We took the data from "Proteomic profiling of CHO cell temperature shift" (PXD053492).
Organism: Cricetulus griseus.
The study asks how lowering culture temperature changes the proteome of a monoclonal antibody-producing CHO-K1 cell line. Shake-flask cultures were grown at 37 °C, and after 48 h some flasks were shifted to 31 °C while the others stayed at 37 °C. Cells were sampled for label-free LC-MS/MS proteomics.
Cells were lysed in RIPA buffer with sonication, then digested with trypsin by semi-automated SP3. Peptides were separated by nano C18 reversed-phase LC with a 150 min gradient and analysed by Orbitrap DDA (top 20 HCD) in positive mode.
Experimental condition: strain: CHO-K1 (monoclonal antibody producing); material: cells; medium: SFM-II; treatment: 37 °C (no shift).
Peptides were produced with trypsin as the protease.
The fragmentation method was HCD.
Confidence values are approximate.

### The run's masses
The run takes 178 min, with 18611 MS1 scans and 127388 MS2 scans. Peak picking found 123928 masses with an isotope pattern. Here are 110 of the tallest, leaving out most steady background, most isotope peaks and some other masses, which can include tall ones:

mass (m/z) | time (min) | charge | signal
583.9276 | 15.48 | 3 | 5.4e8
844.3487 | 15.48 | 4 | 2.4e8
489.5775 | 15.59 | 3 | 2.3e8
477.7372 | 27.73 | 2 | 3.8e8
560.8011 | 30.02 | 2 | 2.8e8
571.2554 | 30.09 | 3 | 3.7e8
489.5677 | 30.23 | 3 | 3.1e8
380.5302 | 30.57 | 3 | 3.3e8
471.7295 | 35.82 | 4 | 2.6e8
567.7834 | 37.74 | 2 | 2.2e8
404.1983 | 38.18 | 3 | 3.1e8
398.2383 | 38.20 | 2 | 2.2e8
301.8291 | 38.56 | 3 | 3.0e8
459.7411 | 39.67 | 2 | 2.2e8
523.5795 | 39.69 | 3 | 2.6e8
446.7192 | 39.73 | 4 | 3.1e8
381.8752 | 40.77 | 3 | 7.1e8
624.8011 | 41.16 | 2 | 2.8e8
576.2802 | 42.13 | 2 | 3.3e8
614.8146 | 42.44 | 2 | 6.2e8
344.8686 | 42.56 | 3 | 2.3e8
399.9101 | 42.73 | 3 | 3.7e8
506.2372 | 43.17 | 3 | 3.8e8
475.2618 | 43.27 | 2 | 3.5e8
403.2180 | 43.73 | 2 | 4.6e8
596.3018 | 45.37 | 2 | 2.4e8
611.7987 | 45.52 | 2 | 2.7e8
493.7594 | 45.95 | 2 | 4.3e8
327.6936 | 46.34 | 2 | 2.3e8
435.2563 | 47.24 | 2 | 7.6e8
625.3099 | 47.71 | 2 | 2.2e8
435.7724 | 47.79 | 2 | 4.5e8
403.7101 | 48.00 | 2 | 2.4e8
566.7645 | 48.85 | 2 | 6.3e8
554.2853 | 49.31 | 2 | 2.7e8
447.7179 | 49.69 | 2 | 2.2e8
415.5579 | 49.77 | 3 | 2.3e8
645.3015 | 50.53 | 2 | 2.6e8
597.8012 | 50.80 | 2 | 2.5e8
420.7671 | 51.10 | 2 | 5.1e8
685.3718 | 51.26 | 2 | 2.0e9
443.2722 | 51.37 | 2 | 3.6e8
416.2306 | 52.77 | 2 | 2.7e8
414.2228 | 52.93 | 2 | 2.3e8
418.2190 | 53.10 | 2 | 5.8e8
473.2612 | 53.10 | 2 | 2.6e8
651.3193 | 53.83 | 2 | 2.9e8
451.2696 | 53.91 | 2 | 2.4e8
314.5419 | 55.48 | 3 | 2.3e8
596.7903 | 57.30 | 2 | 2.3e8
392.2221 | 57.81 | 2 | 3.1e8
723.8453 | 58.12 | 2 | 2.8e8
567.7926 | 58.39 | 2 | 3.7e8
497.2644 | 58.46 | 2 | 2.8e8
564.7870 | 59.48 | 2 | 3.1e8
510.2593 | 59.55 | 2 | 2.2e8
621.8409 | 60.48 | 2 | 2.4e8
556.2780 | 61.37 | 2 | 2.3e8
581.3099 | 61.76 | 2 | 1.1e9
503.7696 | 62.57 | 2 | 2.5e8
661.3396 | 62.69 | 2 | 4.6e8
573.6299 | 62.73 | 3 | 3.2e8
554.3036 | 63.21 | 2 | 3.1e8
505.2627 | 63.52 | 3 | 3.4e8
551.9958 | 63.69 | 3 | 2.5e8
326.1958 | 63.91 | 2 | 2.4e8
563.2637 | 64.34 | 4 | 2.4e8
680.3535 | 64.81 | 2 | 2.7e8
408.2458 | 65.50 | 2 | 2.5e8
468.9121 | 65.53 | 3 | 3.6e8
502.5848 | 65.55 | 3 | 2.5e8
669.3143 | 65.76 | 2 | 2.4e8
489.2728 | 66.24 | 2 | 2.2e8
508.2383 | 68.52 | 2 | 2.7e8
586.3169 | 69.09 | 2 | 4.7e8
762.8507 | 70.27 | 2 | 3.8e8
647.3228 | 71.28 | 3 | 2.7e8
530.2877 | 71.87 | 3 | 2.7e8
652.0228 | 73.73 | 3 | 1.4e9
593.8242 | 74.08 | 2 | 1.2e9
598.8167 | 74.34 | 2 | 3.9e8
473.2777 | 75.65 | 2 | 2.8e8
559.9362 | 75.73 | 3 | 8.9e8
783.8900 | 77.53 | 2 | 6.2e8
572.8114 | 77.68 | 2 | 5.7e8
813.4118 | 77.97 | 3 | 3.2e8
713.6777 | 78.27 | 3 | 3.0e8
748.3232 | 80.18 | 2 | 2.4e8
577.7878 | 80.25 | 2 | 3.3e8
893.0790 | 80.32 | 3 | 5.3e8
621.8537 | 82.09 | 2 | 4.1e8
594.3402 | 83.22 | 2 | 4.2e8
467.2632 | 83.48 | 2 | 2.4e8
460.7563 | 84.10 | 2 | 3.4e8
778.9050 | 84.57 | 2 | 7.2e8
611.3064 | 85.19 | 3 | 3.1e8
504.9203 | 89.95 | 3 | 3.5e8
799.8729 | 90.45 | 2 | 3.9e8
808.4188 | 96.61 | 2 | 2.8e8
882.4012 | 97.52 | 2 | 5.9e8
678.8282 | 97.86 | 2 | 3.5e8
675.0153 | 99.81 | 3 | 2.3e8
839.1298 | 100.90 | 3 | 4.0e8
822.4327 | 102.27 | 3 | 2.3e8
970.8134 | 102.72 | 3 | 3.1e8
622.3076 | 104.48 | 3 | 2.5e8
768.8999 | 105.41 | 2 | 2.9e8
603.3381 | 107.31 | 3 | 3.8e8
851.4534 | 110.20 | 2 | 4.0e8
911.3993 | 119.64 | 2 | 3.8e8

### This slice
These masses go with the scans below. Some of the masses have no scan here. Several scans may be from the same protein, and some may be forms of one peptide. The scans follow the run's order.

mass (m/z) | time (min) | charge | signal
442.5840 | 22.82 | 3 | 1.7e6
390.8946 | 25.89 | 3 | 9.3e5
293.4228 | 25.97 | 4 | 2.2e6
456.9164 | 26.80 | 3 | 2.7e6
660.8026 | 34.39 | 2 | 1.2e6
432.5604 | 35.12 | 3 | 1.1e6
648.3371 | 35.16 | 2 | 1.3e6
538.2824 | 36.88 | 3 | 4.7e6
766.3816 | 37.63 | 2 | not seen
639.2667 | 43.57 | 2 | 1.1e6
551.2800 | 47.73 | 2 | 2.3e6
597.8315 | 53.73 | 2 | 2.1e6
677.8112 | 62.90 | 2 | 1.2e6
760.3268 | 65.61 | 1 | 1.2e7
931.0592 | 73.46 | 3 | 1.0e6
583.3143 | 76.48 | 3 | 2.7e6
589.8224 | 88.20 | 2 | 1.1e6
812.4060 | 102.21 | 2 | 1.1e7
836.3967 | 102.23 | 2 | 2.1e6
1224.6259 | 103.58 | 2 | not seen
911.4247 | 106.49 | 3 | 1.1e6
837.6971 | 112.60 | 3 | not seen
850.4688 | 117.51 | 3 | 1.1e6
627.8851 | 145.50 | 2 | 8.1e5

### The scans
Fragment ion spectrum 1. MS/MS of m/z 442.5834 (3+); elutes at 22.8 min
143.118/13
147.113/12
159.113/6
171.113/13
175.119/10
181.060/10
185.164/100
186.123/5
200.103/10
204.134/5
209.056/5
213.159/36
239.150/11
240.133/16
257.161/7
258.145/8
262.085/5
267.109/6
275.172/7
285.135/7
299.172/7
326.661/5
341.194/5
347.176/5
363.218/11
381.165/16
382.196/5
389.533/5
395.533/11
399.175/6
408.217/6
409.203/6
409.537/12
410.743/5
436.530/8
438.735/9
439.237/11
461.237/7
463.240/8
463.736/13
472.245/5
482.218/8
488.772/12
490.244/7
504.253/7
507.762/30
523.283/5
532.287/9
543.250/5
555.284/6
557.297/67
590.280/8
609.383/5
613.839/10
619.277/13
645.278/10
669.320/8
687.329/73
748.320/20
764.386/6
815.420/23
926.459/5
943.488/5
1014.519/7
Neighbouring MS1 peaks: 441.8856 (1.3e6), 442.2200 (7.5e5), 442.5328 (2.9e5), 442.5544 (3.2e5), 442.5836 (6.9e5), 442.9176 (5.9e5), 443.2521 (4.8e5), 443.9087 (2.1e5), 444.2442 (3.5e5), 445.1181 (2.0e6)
Interpreted peaks: 147.11 is y(1) | 275.17 is y(2) | 461.24 is y(4) | 590.28 is y(5) | 687.33 is y(6) | 815.42 is y(7) | 408.22 is y(7)²⁺ | 943.49 is y(8) | 472.25 is y(8)²⁺ | 1014.52 is y(9) | 507.76 is y(9)²⁺ | 557.30 is y(10)²⁺ | 613.84 is y(11)²⁺ | 213.16 is b(2) | 257.16 is y(2)-H2O | 258.15 is y(2)-NH3 | 669.32 is y(6)-H2O | 926.46 is y(8)-NH3 | 463.24 is y(8)-H2O²⁺ | 463.74 is y(8)-NH3²⁺ | 185.16 is a(2) | 143.12 is int. VA-CO | 171.11 is int. VA | 200.10 is int. AQ | 299.17 is int. VAQ
Hits:
* VIVAQKPEGEQK (prob. 0.99)

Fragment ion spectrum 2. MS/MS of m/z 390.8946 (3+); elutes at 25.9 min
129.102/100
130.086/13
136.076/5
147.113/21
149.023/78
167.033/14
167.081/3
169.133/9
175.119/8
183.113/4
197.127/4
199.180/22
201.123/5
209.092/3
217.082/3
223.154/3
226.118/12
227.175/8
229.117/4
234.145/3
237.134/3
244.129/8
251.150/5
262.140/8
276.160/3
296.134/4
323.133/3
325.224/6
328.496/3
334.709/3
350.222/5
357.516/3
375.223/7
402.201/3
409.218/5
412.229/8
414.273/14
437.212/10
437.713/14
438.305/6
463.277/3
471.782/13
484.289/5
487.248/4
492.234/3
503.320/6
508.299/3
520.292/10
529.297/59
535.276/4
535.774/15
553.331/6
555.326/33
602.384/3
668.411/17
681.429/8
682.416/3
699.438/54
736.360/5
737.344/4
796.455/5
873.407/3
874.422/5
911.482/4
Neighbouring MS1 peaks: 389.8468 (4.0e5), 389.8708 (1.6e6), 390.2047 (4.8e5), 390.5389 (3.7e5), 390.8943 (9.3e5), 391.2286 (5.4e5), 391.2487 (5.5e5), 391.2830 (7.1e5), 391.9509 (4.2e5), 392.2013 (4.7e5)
Interpreted peaks: 147.11 is y(1) | 262.14 is y(2) | 375.22 is y(3) | 503.32 is y(4) | 602.38 is y(5) | 699.44 is y(6) | 350.22 is y(6)²⁺ | 414.27 is y(7)²⁺ | 471.78 is y(8)²⁺ | 529.30 is y(9)²⁺ | 229.12 is b(2) | 796.46 is b(7) | 129.10 is y(1)-H2O | 130.09 is y(1)-NH3 | 244.13 is y(2)-H2O | 681.43 is y(6)-H2O | 682.42 is y(6)-NH3 | 463.28 is y(8)-NH3²⁺ | 520.29 is y(9)-H2O²⁺ | 201.12 is a(2) | 325.22 is int. KPV | 438.31 is int. PVKI | 553.33 is int. PVKID
Hits:
* IDDKPVKIDK (prob. 0.99)

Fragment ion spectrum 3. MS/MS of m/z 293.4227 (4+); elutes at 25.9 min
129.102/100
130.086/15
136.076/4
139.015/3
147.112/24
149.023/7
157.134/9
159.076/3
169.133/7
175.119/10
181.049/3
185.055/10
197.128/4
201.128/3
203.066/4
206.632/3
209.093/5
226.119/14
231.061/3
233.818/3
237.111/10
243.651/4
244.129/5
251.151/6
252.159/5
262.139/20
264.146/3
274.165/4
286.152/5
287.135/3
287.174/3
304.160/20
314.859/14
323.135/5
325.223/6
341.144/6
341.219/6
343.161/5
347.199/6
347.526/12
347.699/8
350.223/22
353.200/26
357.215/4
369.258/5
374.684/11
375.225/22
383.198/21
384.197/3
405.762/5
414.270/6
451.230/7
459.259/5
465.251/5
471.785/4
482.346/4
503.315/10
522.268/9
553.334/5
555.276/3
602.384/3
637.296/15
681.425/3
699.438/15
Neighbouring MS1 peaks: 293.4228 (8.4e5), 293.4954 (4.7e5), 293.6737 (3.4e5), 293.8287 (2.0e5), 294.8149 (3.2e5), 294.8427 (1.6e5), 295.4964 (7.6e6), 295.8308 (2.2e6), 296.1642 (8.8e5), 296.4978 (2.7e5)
Same neutral mass as scan 2, in a different charge state and at about the same time. Shared peaks include that scan's y(2), y(3), y(4), y(5), y(6), y(6)²⁺, y(7)²⁺ and y(8)²⁺.
Interpreted peaks: 147.11 is y(1) | 262.14 is y(2) | 375.23 is y(3) | 503.32 is y(4) | 252.16 is y(4)²⁺ | 602.38 is y(5) | 699.44 is y(6) | 350.22 is y(6)²⁺ | 233.82 is y(6)³⁺ | 414.27 is y(7)²⁺ | 471.79 is y(8)²⁺ | 314.86 is y(8)³⁺ | 353.20 is y(9)³⁺ | 129.10 is y(1)-H2O | 130.09 is y(1)-NH3 | 244.13 is y(2)-H2O | 357.22 is y(3)-H2O | 243.65 is y(4)-NH3²⁺ | 681.43 is y(6)-H2O | 341.22 is y(6)-H2O²⁺ | 405.76 is y(7)-NH3²⁺ | 325.22 is int. KPV | 553.33 is int. PVKID
Hits:
* IDDKPVKIDK (prob. 0.99)

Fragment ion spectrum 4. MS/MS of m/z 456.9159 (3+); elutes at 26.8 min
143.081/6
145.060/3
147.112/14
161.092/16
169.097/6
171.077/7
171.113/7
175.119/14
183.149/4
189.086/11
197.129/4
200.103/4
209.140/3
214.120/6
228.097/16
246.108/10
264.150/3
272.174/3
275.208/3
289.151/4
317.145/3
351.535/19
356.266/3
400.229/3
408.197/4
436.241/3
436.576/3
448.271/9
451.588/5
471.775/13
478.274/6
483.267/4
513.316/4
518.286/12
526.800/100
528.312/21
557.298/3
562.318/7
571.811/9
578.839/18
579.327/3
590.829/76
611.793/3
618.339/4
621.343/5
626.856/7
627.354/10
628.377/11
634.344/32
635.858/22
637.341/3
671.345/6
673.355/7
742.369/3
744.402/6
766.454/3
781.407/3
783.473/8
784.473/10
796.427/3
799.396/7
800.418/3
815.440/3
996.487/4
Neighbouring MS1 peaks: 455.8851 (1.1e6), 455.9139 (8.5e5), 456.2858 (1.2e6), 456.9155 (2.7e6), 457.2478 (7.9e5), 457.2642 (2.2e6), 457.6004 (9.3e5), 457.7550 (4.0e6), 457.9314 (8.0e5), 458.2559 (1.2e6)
Interpreted peaks: 175.12 is y(1) | 628.38 is y(6) | 784.47 is y(7) | 478.27 is y(9)²⁺ | 526.80 is y(10)²⁺ | 562.32 is y(11)²⁺ | 590.83 is y(12)²⁺ | 634.34 is y(13)²⁺ | 189.09 is b(2) | 246.11 is b(3) | 317.15 is b(4) | 513.32 is y(5)-H2O | 518.29 is y(10)-NH3²⁺ | 171.08 is b(2)-H2O | 228.10 is b(3)-H2O | 161.09 is a(2) | 289.15 is a(4) | 145.06 is int. SG | 169.10 is int. AP
Hits:
* TSGAPGNRPGSVIR (prob. 0.99)

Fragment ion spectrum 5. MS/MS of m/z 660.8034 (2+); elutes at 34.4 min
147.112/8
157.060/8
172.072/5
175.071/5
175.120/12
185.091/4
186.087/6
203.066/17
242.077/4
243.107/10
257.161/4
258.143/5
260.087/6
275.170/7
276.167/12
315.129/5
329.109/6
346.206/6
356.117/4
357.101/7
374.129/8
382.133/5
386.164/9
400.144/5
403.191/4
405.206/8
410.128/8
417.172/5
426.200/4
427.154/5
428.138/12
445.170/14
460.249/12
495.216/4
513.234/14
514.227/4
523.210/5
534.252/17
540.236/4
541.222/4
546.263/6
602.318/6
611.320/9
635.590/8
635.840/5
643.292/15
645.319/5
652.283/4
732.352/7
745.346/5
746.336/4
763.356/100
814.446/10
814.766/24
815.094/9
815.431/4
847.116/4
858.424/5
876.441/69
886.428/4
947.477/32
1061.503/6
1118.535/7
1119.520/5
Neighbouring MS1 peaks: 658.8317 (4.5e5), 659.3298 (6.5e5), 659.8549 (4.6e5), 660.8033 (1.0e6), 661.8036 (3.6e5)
Interpreted peaks: 175.12 is y(1) | 276.17 is y(2) | 405.21 is y(3) | 534.25 is y(4) | 763.36 is y(6) | 876.44 is y(7) | 947.48 is y(8) | 1118.54 is y(10) | 203.07 is b(2) | 260.09 is b(3) | 374.13 is b(4) | 445.17 is b(5) | 745.35 is y(6)-H2O | 746.34 is y(6)-NH3 | 858.42 is y(7)-H2O | 242.08 is b(3)-H2O | 356.12 is b(4)-H2O | 357.10 is b(4)-NH3 | 427.15 is b(5)-H2O | 428.14 is b(5)-NH3 | 540.24 is b(6)-H2O | 541.22 is b(6)-NH3 | 175.07 is a(2) | 417.17 is a(5) | 652.28 is precursor-NH3²⁺ | 172.07 is int. GN | 186.09 is int. NA | 243.11 is int. GNA
Hits:
* SDGNALTQEETR (prob. 0.99)

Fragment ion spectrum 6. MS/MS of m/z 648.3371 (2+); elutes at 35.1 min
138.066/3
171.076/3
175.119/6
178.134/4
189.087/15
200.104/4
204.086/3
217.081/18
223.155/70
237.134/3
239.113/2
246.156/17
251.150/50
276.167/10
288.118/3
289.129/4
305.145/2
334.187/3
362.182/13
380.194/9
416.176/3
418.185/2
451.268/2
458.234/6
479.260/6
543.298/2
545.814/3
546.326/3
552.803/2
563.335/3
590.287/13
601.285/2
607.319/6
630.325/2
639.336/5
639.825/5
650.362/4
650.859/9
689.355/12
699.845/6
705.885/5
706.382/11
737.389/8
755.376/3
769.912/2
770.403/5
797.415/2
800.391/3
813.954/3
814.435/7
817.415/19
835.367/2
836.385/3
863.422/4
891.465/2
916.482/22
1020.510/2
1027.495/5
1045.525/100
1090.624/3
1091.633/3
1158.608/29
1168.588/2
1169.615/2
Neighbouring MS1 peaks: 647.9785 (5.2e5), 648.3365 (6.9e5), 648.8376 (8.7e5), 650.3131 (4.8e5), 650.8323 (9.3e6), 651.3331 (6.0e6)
Interpreted peaks: 175.12 is y(1) | 276.17 is y(2) | 590.29 is y(5) | 689.36 is y(6) | 817.42 is y(7) | 916.48 is y(8) | 1045.53 is y(9) | 1158.61 is y(10) | 251.15 is b(2) | 380.19 is b(3) | 479.26 is b(4) | 607.32 is b(5) | 706.38 is b(6) | 891.47 is b(8) | 1020.51 is b(9) | 800.39 is y(7)-NH3 | 362.18 is b(3)-H2O | 223.16 is a(2) | 451.27 is a(4) | 639.34 is precursor-H2O²⁺ | 639.83 is precursor-NH3²⁺ | 416.18 is int. GQET
Hits:
* HIEVQVGQETR (prob. 0.99)

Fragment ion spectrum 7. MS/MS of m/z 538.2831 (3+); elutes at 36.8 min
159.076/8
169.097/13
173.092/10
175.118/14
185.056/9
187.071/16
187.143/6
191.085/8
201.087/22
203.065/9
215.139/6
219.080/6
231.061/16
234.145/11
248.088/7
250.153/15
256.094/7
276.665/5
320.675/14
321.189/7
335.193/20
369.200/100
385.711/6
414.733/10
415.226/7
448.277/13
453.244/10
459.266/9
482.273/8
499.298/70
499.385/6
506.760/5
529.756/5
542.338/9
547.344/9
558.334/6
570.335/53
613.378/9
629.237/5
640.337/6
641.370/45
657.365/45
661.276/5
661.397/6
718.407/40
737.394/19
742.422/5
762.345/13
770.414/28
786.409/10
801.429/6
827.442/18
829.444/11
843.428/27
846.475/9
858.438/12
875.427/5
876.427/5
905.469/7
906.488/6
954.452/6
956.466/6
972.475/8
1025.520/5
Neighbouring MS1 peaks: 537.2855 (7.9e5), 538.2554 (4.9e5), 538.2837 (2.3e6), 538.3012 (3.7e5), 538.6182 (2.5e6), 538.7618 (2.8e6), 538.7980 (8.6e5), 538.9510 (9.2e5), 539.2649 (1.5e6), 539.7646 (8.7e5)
Interpreted peaks: 175.12 is y(1) | 657.37 is y(6) | 786.41 is y(7) | 843.43 is y(8) | 972.48 is y(9) | 499.30 is b(5) | 250.15 is b(5)²⁺ | 570.34 is b(6) | 641.37 is b(7) | 321.19 is b(7)²⁺ | 770.41 is b(8) | 385.71 is b(8)²⁺ | 827.44 is b(9) | 956.47 is b(10) | 640.34 is y(6)-NH3 | 320.68 is y(6)-NH3²⁺ | 954.45 is y(9)-H2O | 482.27 is b(5)-NH3 | 276.67 is b(6)-H2O²⁺ | 542.34 is a(6) | 613.38 is a(7) | 742.42 is a(8) | 159.08 is int. AS | 169.10 is int. AP | 173.09 is int. AE-CO | 187.07 is int. EG | 201.09 is int. AE
Hits:
* RAIASAAEGESAPQVR (prob. 0.90)

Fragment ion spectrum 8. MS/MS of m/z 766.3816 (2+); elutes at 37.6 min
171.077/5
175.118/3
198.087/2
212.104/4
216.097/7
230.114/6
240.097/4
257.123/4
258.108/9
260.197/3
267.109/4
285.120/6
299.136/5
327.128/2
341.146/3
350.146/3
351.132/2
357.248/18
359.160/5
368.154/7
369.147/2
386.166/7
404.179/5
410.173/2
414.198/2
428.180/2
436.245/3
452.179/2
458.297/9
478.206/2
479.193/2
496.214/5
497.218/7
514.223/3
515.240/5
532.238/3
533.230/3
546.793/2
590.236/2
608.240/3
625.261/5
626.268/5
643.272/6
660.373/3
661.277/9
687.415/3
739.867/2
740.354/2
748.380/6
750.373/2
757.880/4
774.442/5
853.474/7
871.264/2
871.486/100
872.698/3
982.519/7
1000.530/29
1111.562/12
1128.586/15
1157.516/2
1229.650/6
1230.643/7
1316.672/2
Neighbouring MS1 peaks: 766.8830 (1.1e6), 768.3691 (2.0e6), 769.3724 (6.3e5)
Interpreted peaks: 260.20 is y(2) | 357.25 is y(3) | 458.30 is y(4) | 774.44 is y(7) | 871.49 is y(8) | 436.25 is y(8)²⁺ | 1000.53 is y(9) | 1128.59 is y(10) | 1229.65 is y(11) | 1316.67 is y(12) | 216.10 is b(3) | 404.18 is b(5) | 532.24 is b(6) | 661.28 is b(7) | 853.47 is y(8)-H2O | 982.52 is y(9)-H2O | 1111.56 is y(10)-NH3 | 198.09 is b(3)-H2O | 285.12 is b(4)-H2O | 386.17 is b(5)-H2O | 514.22 is b(6)-H2O | 643.27 is b(7)-H2O | 1157.52 is b(12)-H2O | 757.88 is precursor-NH3²⁺ | 212.10 is int. TQ-H2O | 230.11 is int. TQ | 240.10 is int. QE-H2O | 258.11 is int. QE | 414.20 is int. PSTQ | 1230.64 is y(11) 13C
Hits:
* AGSSTQEPSTQTPLK (prob. 0.99)

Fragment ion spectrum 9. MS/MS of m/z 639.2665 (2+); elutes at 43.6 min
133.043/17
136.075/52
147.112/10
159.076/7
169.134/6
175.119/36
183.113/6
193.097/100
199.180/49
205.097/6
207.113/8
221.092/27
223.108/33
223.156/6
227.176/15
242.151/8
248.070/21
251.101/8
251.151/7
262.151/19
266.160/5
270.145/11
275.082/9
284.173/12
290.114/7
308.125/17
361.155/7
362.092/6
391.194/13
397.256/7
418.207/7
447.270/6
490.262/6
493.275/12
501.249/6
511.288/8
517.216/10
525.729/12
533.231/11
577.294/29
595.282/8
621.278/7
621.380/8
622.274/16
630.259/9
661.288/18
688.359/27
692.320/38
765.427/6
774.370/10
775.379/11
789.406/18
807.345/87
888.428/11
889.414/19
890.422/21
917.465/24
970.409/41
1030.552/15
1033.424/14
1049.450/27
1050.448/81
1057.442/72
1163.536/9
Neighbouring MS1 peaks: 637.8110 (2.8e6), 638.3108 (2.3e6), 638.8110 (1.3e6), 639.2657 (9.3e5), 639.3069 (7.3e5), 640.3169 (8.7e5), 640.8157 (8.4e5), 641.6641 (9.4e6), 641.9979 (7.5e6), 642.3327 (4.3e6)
Interpreted peaks: 175.12 is y(1) | 262.15 is y(2) | 391.19 is y(3) | 490.26 is y(4) | 577.29 is y(5) | 692.32 is y(6) | 807.35 is y(7) | 970.41 is y(8) | 1057.44 is y(9) | 221.09 is b(2) | 308.13 is b(3) | 290.11 is b(3)-H2O | 193.10 is a(2) | 630.26 is precursor-H2O²⁺ | 223.11 is int. YS-CO | 251.10 is int. YS | 136.08 is imm Y
Hits:
* GYSYDDSVESR (prob. 0.99)

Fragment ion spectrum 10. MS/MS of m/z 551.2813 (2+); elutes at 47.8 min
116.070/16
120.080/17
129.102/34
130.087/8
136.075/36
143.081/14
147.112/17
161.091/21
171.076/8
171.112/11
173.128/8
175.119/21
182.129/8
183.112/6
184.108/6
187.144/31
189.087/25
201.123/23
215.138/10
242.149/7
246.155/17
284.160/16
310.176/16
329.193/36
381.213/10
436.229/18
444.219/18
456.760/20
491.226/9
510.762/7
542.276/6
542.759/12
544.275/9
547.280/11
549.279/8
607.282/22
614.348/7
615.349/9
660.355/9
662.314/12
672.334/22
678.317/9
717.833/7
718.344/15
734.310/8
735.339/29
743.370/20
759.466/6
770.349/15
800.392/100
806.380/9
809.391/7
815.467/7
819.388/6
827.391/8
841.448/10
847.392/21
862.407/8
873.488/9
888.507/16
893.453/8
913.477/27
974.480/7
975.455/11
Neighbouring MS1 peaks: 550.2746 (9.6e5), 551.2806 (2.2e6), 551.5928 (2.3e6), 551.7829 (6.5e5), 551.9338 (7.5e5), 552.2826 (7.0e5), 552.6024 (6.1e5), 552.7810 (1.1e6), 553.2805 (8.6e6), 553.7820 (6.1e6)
Interpreted peaks: 147.11 is y(1) | 310.18 is y(2) | 381.21 is y(3) | 544.28 is y(4) | 672.33 is y(6) | 743.37 is y(7) | 800.39 is y(8) | 913.48 is y(9) | 189.09 is b(2) | 129.10 is y(1)-H2O | 130.09 is y(1)-NH3 | 171.08 is b(2)-H2O | 284.16 is b(3)-H2O | 161.09 is a(2) | 542.28 is precursor-H2O²⁺ | 242.15 is int. IGA | 136.08 is imm Y
Hits:
* STIGAGAYAYK (prob. 0.99)

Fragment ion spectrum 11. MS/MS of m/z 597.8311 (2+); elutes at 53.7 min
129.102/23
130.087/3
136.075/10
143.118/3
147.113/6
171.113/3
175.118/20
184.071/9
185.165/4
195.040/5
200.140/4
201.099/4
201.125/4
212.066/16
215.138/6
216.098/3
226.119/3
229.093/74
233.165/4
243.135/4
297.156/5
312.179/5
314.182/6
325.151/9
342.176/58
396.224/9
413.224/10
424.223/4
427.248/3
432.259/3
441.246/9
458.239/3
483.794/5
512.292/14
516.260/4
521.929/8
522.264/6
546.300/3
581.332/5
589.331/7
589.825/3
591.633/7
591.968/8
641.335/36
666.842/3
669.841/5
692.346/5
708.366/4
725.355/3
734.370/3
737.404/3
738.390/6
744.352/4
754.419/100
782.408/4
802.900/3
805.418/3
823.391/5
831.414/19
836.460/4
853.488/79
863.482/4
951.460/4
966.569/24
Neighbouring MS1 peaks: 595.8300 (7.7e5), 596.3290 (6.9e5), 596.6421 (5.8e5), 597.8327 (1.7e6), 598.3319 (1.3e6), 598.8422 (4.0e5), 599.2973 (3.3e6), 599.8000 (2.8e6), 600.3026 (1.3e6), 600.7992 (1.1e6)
Interpreted peaks: 175.12 is y(1) | 312.18 is y(2) | 413.22 is y(3) | 512.29 is y(4) | 641.34 is y(5) | 754.42 is y(6) | 853.49 is y(7) | 427.25 is y(7)²⁺ | 966.57 is y(8) | 483.79 is y(8)²⁺ | 229.09 is b(2) | 342.18 is b(3) | 441.25 is b(4) | 836.46 is y(7)-NH3 | 212.07 is b(2)-NH3 | 325.15 is b(3)-NH3 | 424.22 is b(4)-NH3 | 201.10 is a(2) | 314.18 is a(3) | 201.13 is int. VT | 215.14 is int. LE-CO | 243.14 is int. LE
Hits:
* NNLVLEVTHR (prob. 0.99)

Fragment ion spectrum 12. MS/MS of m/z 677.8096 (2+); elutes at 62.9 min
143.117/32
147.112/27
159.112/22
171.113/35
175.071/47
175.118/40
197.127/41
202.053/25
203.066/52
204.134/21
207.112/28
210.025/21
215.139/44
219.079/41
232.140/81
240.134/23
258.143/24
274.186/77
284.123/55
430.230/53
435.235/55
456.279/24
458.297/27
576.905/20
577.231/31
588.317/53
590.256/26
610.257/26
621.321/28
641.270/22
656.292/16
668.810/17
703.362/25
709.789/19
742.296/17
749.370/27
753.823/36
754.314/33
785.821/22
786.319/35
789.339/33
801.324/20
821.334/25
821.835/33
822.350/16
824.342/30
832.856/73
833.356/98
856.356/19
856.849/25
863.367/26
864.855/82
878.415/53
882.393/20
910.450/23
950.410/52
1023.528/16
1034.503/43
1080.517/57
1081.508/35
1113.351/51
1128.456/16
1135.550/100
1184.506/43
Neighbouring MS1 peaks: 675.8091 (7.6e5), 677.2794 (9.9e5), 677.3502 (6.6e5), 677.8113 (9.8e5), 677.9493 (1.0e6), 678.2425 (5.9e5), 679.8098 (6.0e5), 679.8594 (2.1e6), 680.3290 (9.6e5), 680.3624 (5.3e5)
Interpreted peaks: 147.11 is y(1) | 204.13 is y(2) | 430.23 is y(4) | 590.26 is y(5) | 863.37 is y(7) | 950.41 is y(8) | 1184.51 is y(10) | 171.11 is b(2) | 258.14 is b(3) | 240.13 is b(3)-H2O | 143.12 is a(2) | 668.81 is precursor-H2O²⁺
Hits:
* VASFSC[+57.0215]LC[+57.0215]PEGK (prob. 0.99)

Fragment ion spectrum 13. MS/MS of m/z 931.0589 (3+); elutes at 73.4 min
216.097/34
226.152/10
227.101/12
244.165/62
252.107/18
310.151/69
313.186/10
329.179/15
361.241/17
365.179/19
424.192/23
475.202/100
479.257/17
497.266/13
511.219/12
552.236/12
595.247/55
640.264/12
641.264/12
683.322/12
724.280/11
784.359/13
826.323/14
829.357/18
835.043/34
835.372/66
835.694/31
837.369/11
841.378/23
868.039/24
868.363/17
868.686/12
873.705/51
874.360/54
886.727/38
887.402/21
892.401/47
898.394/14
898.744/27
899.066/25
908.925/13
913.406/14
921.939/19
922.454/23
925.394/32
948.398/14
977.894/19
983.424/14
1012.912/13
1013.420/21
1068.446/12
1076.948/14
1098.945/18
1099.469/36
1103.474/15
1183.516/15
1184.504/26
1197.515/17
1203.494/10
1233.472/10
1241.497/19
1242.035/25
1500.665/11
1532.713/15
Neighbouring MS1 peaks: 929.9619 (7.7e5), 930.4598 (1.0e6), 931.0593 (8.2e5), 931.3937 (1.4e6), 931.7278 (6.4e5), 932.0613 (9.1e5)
Interpreted peaks: 244.17 is y(2) | 595.25 is y(5) | 724.28 is y(6) | 837.37 is y(7) | 1103.47 is y(9) | 552.24 is y(9)²⁺ | 983.42 is y(16)²⁺ | 1184.50 is y(20)²⁺ | 1241.50 is y(21)²⁺ | 310.15 is b(3) | 424.19 is b(4) | 511.22 is b(5) | 640.26 is b(6) | 826.32 is b(8) | 1068.45 is b(10) | 1197.52 is b(11) | 977.89 is b(17)²⁺ | 1098.95 is b(19)²⁺ | 226.15 is y(2)-H2O | 313.19 is y(3)-H3PO4 | 497.27 is y(5)-H3PO4 | 948.40 is y(8)-H2O | 475.20 is y(8)-NH3²⁺ | 641.26 is b(12)-NH3²⁺ | 898.39 is precursor-H3PO4³⁺ | 925.39 is precursor-NH3³⁺
Hits:
* TAHNSEADLEETFNEHELEPSS[+79.9663]PK (prob. 0.95)

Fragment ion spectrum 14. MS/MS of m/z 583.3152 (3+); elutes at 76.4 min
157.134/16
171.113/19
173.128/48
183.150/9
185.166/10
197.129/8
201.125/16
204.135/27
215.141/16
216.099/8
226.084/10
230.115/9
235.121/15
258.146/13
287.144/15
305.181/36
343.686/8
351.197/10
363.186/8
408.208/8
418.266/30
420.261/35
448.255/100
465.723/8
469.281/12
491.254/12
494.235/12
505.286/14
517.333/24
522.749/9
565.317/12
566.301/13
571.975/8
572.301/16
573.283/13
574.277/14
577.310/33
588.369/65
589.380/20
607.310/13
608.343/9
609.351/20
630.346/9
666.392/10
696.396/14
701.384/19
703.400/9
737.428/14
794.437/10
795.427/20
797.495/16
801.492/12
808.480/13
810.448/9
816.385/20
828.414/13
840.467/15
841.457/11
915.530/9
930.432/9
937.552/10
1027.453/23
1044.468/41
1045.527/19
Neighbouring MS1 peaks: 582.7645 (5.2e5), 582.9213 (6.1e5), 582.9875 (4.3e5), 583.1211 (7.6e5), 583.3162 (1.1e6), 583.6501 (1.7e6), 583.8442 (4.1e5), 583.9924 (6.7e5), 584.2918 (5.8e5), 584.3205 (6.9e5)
Interpreted peaks: 204.14 is y(2) | 305.18 is y(3) | 418.27 is y(4) | 517.33 is y(5) | 588.37 is y(6) | 801.49 is y(9) | 915.53 is y(10) | 696.40 is y(14)²⁺ | 810.45 is y(16)²⁺ | 201.13 is y(4)-NH3²⁺ | 226.08 is b(2)-H2O | 573.28 is b(5)-H2O | 287.14 is b(5)-H2O²⁺ | 343.69 is b(6)-H2O²⁺ | 816.39 is b(7)-NH3 | 408.21 is b(7)-H2O²⁺ | 930.43 is b(8)-NH3 | 465.72 is b(8)-NH3²⁺ | 494.24 is b(9)-NH3²⁺ | 1044.47 is b(10)-NH3 | 522.75 is b(10)-NH3²⁺ | 607.31 is b(12)-H2O²⁺ | 216.10 is a(2) | 577.31 is precursor-H2O³⁺
Hits:
* QDLPHIENGGVAVLTGK (prob. 0.99)

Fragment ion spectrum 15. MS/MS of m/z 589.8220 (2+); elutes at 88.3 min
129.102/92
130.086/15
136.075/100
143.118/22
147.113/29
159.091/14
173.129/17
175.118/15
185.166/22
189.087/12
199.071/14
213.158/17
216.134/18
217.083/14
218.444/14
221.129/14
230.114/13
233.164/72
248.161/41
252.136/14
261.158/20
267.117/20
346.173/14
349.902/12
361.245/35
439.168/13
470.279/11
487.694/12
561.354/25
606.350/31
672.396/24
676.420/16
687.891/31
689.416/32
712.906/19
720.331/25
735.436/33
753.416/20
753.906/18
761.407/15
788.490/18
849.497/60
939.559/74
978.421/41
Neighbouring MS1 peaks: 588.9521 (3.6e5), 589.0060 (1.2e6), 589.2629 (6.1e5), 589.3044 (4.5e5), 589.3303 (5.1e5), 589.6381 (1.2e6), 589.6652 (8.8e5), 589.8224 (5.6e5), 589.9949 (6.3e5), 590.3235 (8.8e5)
Interpreted peaks: 147.11 is y(1) | 248.16 is y(2) | 361.25 is y(3) | 735.44 is y(6) | 217.08 is b(2) | 129.10 is y(1)-H2O | 130.09 is y(1)-NH3 | 199.07 is b(2)-H2O | 189.09 is a(2)
Hits:
* ESINFNILTK (prob. 0.99)

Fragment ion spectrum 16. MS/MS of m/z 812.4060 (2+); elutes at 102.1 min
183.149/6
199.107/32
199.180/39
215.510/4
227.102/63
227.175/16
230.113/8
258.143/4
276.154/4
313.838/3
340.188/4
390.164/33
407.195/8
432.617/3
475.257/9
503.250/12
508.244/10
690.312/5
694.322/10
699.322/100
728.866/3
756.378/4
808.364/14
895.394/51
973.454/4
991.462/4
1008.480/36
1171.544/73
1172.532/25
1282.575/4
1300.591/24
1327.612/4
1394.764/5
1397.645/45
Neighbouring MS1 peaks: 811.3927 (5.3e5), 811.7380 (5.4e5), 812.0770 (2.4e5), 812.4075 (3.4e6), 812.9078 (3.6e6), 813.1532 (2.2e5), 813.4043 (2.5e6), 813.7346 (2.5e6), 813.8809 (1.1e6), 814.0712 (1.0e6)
Interpreted peaks: 276.15 is y(2) | 407.20 is y(3) | 508.24 is y(4) | 694.32 is y(5) | 808.36 is y(6) | 895.39 is y(7) | 1008.48 is y(8) | 1171.54 is y(9) | 1300.59 is y(10) | 1397.65 is y(11) | 699.32 is y(11)²⁺ | 227.18 is b(2) | 258.14 is y(2)-H2O | 390.16 is y(3)-NH3 | 991.46 is y(8)-NH3 | 1282.58 is y(10)-H2O | 690.31 is y(11)-H2O²⁺ | 199.18 is a(2) | 199.11 is int. PE-CO | 227.10 is int. PE | 340.19 is int. LPE | 503.25 is int. LPEY
Hits:
* ILPEYLSNWTMEK (prob. 0.99)

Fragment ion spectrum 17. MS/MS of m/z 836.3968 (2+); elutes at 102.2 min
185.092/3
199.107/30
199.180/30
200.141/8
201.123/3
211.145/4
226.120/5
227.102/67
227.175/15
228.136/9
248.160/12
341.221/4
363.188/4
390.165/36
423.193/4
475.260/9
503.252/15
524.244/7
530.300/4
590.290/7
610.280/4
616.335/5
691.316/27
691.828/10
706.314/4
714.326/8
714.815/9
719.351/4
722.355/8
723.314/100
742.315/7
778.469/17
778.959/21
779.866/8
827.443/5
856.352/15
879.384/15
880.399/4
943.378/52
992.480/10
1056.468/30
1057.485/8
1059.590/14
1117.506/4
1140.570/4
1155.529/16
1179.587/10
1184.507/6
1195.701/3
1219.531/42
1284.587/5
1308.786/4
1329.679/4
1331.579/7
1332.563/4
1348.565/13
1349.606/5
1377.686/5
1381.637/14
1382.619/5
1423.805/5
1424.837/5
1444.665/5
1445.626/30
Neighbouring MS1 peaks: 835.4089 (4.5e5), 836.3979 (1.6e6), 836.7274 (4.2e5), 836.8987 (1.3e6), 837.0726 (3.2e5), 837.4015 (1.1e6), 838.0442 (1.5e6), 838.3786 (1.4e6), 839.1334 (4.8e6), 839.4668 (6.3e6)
Against scan 16, this peptide measures about 47.98 Da heavier. Shared peaks include that scan's b(2). Shifted by that mass: that scan's y(5) to 742.32, y(6) to 856.35, y(7) to 943.38, y(8) to 1056.47, y(9) to 1219.53.
Interpreted peaks: 423.19 is y(3) | 524.24 is y(4) | 742.32 is y(5) | 856.35 is y(6) | 943.38 is y(7) | 1056.47 is y(8) | 1219.53 is y(9) | 610.28 is y(9)²⁺ | 1348.57 is y(10) | 1445.63 is y(11) | 723.31 is y(11)²⁺ | 779.87 is y(12)²⁺ | 227.18 is b(2) | 616.34 is b(5) | 879.38 is y(7)-CH4SO | 1155.53 is y(9)-CH4SO | 1381.64 is y(11)-CH4SO | 691.32 is y(11)-CH4SO²⁺ | 714.82 is y(11)-NH3²⁺ | 199.18 is a(2) | 199.11 is int. PE-CO | 201.12 is int. LS | 211.15 is int. LP | 227.10 is int. PE | 390.17 is int. PEY | 503.25 is int. LPEY
Hits:
* ILPEYLSNW[+31.9898]TM[+15.9949]EK (prob. 0.90)

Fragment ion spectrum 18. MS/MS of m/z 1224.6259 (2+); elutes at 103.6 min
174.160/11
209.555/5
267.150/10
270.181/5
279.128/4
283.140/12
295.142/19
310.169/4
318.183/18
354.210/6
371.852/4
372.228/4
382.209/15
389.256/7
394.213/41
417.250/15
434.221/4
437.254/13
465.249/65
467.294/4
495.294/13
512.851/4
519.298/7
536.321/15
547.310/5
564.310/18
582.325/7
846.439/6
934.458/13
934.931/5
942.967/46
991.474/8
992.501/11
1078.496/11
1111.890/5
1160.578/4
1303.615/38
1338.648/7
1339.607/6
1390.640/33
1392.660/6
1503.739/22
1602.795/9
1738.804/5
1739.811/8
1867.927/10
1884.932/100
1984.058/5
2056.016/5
Interpreted peaks: 434.22 is y(4) | 547.31 is y(5) | 934.46 is y(10) | 991.47 is y(11) | 1078.50 is y(12) | 1303.62 is y(14) | 1390.64 is y(15) | 1503.74 is y(16) | 1602.80 is y(17) | 1884.93 is y(20) | 942.97 is y(20)²⁺ | 992.50 is y(21)²⁺ | 295.14 is b(2) | 394.21 is b(3) | 465.25 is b(4) | 564.31 is b(5) | 846.44 is b(8) | 1867.93 is y(20)-NH3 | 267.15 is a(2) | 437.25 is a(4) | 536.32 is a(5) | 270.18 is int. VAV | 283.14 is int. PGQ | 318.18 is int. FVA | 382.21 is int. VPGQ | 417.25 is int. FVAV | 495.29 is int. PGQVI | 582.33 is int. PGQVIS
Hits:
* FFVAVPGQVISPQSGSGGADLTADK (prob. 0.99)

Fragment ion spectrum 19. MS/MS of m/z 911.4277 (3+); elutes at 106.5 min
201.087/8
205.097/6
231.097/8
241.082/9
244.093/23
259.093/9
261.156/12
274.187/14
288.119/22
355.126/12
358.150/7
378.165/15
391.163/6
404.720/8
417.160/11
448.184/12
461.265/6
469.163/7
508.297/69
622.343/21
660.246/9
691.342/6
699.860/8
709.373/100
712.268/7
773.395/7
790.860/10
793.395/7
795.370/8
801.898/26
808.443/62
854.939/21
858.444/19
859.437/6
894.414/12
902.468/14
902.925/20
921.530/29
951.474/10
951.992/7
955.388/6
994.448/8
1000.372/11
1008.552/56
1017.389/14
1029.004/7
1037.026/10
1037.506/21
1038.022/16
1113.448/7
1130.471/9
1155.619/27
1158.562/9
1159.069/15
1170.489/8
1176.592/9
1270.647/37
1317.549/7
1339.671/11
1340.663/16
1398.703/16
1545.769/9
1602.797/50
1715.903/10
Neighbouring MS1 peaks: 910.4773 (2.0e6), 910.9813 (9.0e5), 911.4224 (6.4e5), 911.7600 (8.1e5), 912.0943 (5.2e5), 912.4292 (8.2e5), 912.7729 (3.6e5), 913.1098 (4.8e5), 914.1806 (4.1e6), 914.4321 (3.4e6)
Interpreted peaks: 274.19 is y(2) | 508.30 is y(4) | 622.34 is y(5) | 709.37 is y(6) | 808.44 is y(7) | 404.72 is y(7)²⁺ | 921.53 is y(8) | 461.27 is y(8)²⁺ | 1008.55 is y(9) | 1155.62 is y(10) | 1270.65 is y(11) | 1398.70 is y(12) | 699.86 is y(12)²⁺ | 1545.77 is y(13) | 773.40 is y(13)²⁺ | 1602.80 is y(14) | 801.90 is y(14)²⁺ | 1715.90 is y(15) | 858.44 is y(15)²⁺ | 951.47 is y(16)²⁺ | 1037.03 is y(18)²⁺ | 1158.56 is y(20)²⁺ | 288.12 is b(3) | 417.16 is b(4) | 660.25 is b(6) | 1017.39 is b(9) | 1130.47 is b(10) | 691.34 is y(12)-NH3²⁺ | 793.40 is y(14)-NH3²⁺ | 1000.37 is b(9)-NH3 | 1113.45 is b(10)-NH3 | 1170.49 is b(11)-NH3 | 1317.55 is b(12)-NH3 | 201.09 is int. AE | 205.10 is int. GF | 231.10 is int. EE-CO | 241.08 is int. EE-H2O | 244.09 is int. EN | 259.09 is int. EE | 358.15 is int. GNW | 391.16 is int. FQD | 448.18 is int. GFQD | 1159.07 is y(20)²⁺ 13C
Hits:
* SAEENEGNWIGFQDFSLVSNPHVR (prob. 0.99)

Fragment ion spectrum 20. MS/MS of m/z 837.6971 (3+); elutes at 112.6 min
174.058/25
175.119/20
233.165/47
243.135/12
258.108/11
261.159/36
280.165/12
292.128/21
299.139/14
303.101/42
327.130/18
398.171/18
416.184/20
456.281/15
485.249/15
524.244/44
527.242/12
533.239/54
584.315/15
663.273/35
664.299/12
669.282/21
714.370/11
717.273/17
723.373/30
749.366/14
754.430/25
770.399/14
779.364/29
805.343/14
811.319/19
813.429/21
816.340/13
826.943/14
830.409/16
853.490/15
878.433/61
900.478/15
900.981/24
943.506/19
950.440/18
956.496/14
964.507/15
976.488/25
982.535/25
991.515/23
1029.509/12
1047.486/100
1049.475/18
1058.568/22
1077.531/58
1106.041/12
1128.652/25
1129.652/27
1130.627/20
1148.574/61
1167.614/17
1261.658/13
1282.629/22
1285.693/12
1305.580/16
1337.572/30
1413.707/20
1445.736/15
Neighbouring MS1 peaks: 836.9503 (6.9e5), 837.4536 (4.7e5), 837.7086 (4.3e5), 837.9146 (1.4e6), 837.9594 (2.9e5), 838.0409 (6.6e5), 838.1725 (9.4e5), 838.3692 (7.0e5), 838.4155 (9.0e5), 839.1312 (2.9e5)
Interpreted peaks: 175.12 is y(1) | 749.37 is y(7) | 950.44 is y(10) | 1047.49 is y(11) | 524.24 is y(11)²⁺ | 1305.58 is y(13) | 174.06 is b(1) | 303.10 is b(2) | 416.18 is b(3) | 717.27 is b(6) | 816.34 is b(7) | 398.17 is b(3)-H2O
Hits:
* [+42.0106]-MELEDGVVYQEEPGGSGAVMSER (prob. 0.90)
Probable co-eluting peptide: LFMDGQEVAVVYFR, 2+, precursor 837.42. Ions: 261.16 is b(2) | 485.25 is y(3) | 584.32 is y(4) | 853.49 is y(7) | 982.54 is y(8) | 1167.61 is y(10)

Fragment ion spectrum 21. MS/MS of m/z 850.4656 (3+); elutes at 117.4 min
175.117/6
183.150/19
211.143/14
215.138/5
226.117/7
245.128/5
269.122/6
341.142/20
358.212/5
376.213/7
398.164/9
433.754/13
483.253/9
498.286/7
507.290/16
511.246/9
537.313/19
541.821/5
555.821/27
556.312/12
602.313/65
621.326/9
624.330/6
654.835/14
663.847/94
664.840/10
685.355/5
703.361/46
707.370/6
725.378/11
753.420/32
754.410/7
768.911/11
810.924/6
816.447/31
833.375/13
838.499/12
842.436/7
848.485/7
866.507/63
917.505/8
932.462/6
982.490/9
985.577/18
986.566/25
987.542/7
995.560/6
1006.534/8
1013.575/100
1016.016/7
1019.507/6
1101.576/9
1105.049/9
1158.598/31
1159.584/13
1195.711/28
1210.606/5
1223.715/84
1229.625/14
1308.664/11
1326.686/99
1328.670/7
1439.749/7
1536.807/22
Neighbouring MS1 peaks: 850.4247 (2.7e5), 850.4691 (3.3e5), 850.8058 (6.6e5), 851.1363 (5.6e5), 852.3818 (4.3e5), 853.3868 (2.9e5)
Interpreted peaks: 376.21 is y(3) | 602.31 is y(5) | 703.36 is y(6) | 816.45 is y(7) | 986.57 is y(9) | 1101.58 is y(10) | 1158.60 is y(11) | 1229.63 is y(12) | 1326.69 is y(13) | 663.85 is y(13)²⁺ | 1439.75 is y(14) | 1536.81 is y(15) | 768.91 is y(15)²⁺ | 842.44 is y(16)²⁺ | 753.42 is b(7) | 866.51 is b(8) | 433.75 is b(8)²⁺ | 1013.58 is b(9) | 507.29 is b(9)²⁺ | 555.82 is b(10)²⁺ | 1223.72 is b(11) | 358.21 is y(3)-H2O | 685.36 is y(6)-H2O | 1308.66 is y(13)-H2O | 654.84 is y(13)-H2O²⁺ | 269.12 is b(2)-NH3 | 848.49 is b(8)-H2O | 995.56 is b(9)-H2O | 498.29 is b(9)-H2O²⁺ | 985.58 is a(9) | 1195.71 is a(11) | 183.15 is int. PI-CO | 211.14 is int. PI | 215.14 is int. LT | 226.12 is int. PAG | 245.13 is int. FP | 341.14 is int. PAGD | 398.16 is int. PAGDG | 511.25 is int. PAGDGL
Hits:
* ERPISLGIFPLPAGDGLLTPETQK (prob. 0.99)

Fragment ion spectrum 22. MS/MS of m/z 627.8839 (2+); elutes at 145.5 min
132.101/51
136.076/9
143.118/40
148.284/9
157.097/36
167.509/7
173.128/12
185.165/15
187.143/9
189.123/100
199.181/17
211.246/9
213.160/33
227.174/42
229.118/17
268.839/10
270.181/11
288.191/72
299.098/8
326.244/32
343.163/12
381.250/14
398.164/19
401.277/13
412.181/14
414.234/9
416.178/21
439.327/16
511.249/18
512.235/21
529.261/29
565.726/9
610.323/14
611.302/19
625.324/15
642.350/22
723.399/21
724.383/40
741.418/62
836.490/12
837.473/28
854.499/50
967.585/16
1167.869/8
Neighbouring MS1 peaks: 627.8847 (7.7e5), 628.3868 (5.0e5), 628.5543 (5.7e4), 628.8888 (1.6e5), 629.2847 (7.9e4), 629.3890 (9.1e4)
Interpreted peaks: 132.10 is y(1) | 189.12 is y(2) | 288.19 is y(3) | 401.28 is y(4) | 229.12 is b(2) | 343.16 is b(3) | 529.26 is b(5) | 642.35 is b(6) | 741.42 is b(7) | 854.50 is b(8) | 967.59 is b(9) | 270.18 is y(3)-H2O | 412.18 is b(4)-H2O | 511.25 is b(5)-H2O | 512.24 is b(5)-NH3 | 625.32 is b(6)-NH3 | 723.40 is b(7)-H2O | 724.38 is b(7)-NH3 | 836.49 is b(8)-H2O | 837.47 is b(8)-NH3 | 157.10 is int. VG | 185.17 is int. VL-CO | 199.18 is int. LI-CO | 213.16 is int. VL | 227.17 is int. LI | 326.24 is int. LVL | 414.23 is int. NSVL | 416.18 is int. DNSV | 439.33 is int. LVLI
Hits:
* IDNSVLVLIVGL (prob. 0.99)

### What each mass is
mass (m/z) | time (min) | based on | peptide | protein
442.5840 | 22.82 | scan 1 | VIVAQKPEGEQK | Cwc22
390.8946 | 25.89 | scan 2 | IDDKPVKIDK | Signal peptidase complex subunit 2 (G3IM98)
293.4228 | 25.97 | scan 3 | IDDKPVKIDK | Signal peptidase complex subunit 2 (G3IM98)
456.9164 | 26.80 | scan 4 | TSGAPGNRPGSVIR | Spag9
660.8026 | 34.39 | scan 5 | SDGNALTQEETR | CD109 antigen (A0A061I994)
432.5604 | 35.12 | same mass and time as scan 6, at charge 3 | HIEVQVGQETR | Spag9
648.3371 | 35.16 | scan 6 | HIEVQVGQETR | Spag9
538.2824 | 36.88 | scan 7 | RAIASAAEGESAPQVR | Apoptosis-inducing factor 1, mitochondrial (A0A061HZ30)
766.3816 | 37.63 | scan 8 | AGSSTQEPSTQTPLK | Spag9
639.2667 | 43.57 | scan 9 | GYSYDDSVESR | Cwc22
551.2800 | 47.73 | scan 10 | STIGAGAYAYK | Apoptosis-inducing factor 1, mitochondrial (A0A061HZ30)
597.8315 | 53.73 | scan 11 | NNLVLEVTHR | CD109 antigen (A0A061I994)
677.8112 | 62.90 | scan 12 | VASFSC[+57.0215]LC[+57.0215]PEGK | Notch2
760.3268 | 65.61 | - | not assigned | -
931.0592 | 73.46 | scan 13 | TAHNSEADLEETFNEHELEPSS[+79.9663]PK | Phf6
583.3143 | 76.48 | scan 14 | QDLPHIENGGVAVLTGK | Apoptosis-inducing factor 1, mitochondrial (A0A061HZ30)
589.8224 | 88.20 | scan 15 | ESINFNILTK | Mto1
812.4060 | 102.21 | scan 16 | ILPEYLSNWTMEK | Apoptosis-inducing factor 1, mitochondrial (A0A061HZ30)
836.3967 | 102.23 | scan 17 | ILPEYLSNW[+31.9898]TM[+15.9949]EK | Apoptosis-inducing factor 1, mitochondrial (A0A061HZ30)
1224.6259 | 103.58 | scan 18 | FFVAVPGQVISPQSGSGGADLTADK | Spag9
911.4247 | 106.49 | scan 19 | SAEENEGNWIGFQDFSLVSNPHVR | CD109 antigen (A0A061I994)
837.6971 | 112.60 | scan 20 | [+42.0106]-MELEDGVVYQEEPGGSGAVMSER | Spag9
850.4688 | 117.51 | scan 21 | ERPISLGIFPLPAGDGLLTPETQK | Spag9
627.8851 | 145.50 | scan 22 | IDNSVLVLIVGL | Apoptosis-inducing factor 1, mitochondrial (A0A061HZ30)

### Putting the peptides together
- Scans 1 and 9: 2 peptides of Pre-mRNA-splicing factor CWC22 homolog (Cwc22, A0A8C2MGD7). These scans cover residues 59-69 and 653-664 of its 906 residues.
- Scans 4, 6, 8, 18, 20 and 21: 6 peptides of C-Jun-amino-terminal kinase-interacting protein 4 (Spag9, A0A9J7G9G2). These scans cover residues 1-23, 199-222, 316-326, 1191-1204 and 1241-1280 of its 1334 residues.
- Scans 5, 11 and 19: 3 peptides of CD109 antigen (H671_4g11682, A0A061I994). These scans cover residues 370-391 and 659-682 of its 1503 residues.
- Scans 7, 10, 14, 16, 17 and 22: 5 peptides of Apoptosis-inducing factor 1, mitochondrial (H671_xg19977, A0A061HZ30). These scans cover residues 84-106, 132-147, 235-251 and 363-375 of its 633 residues.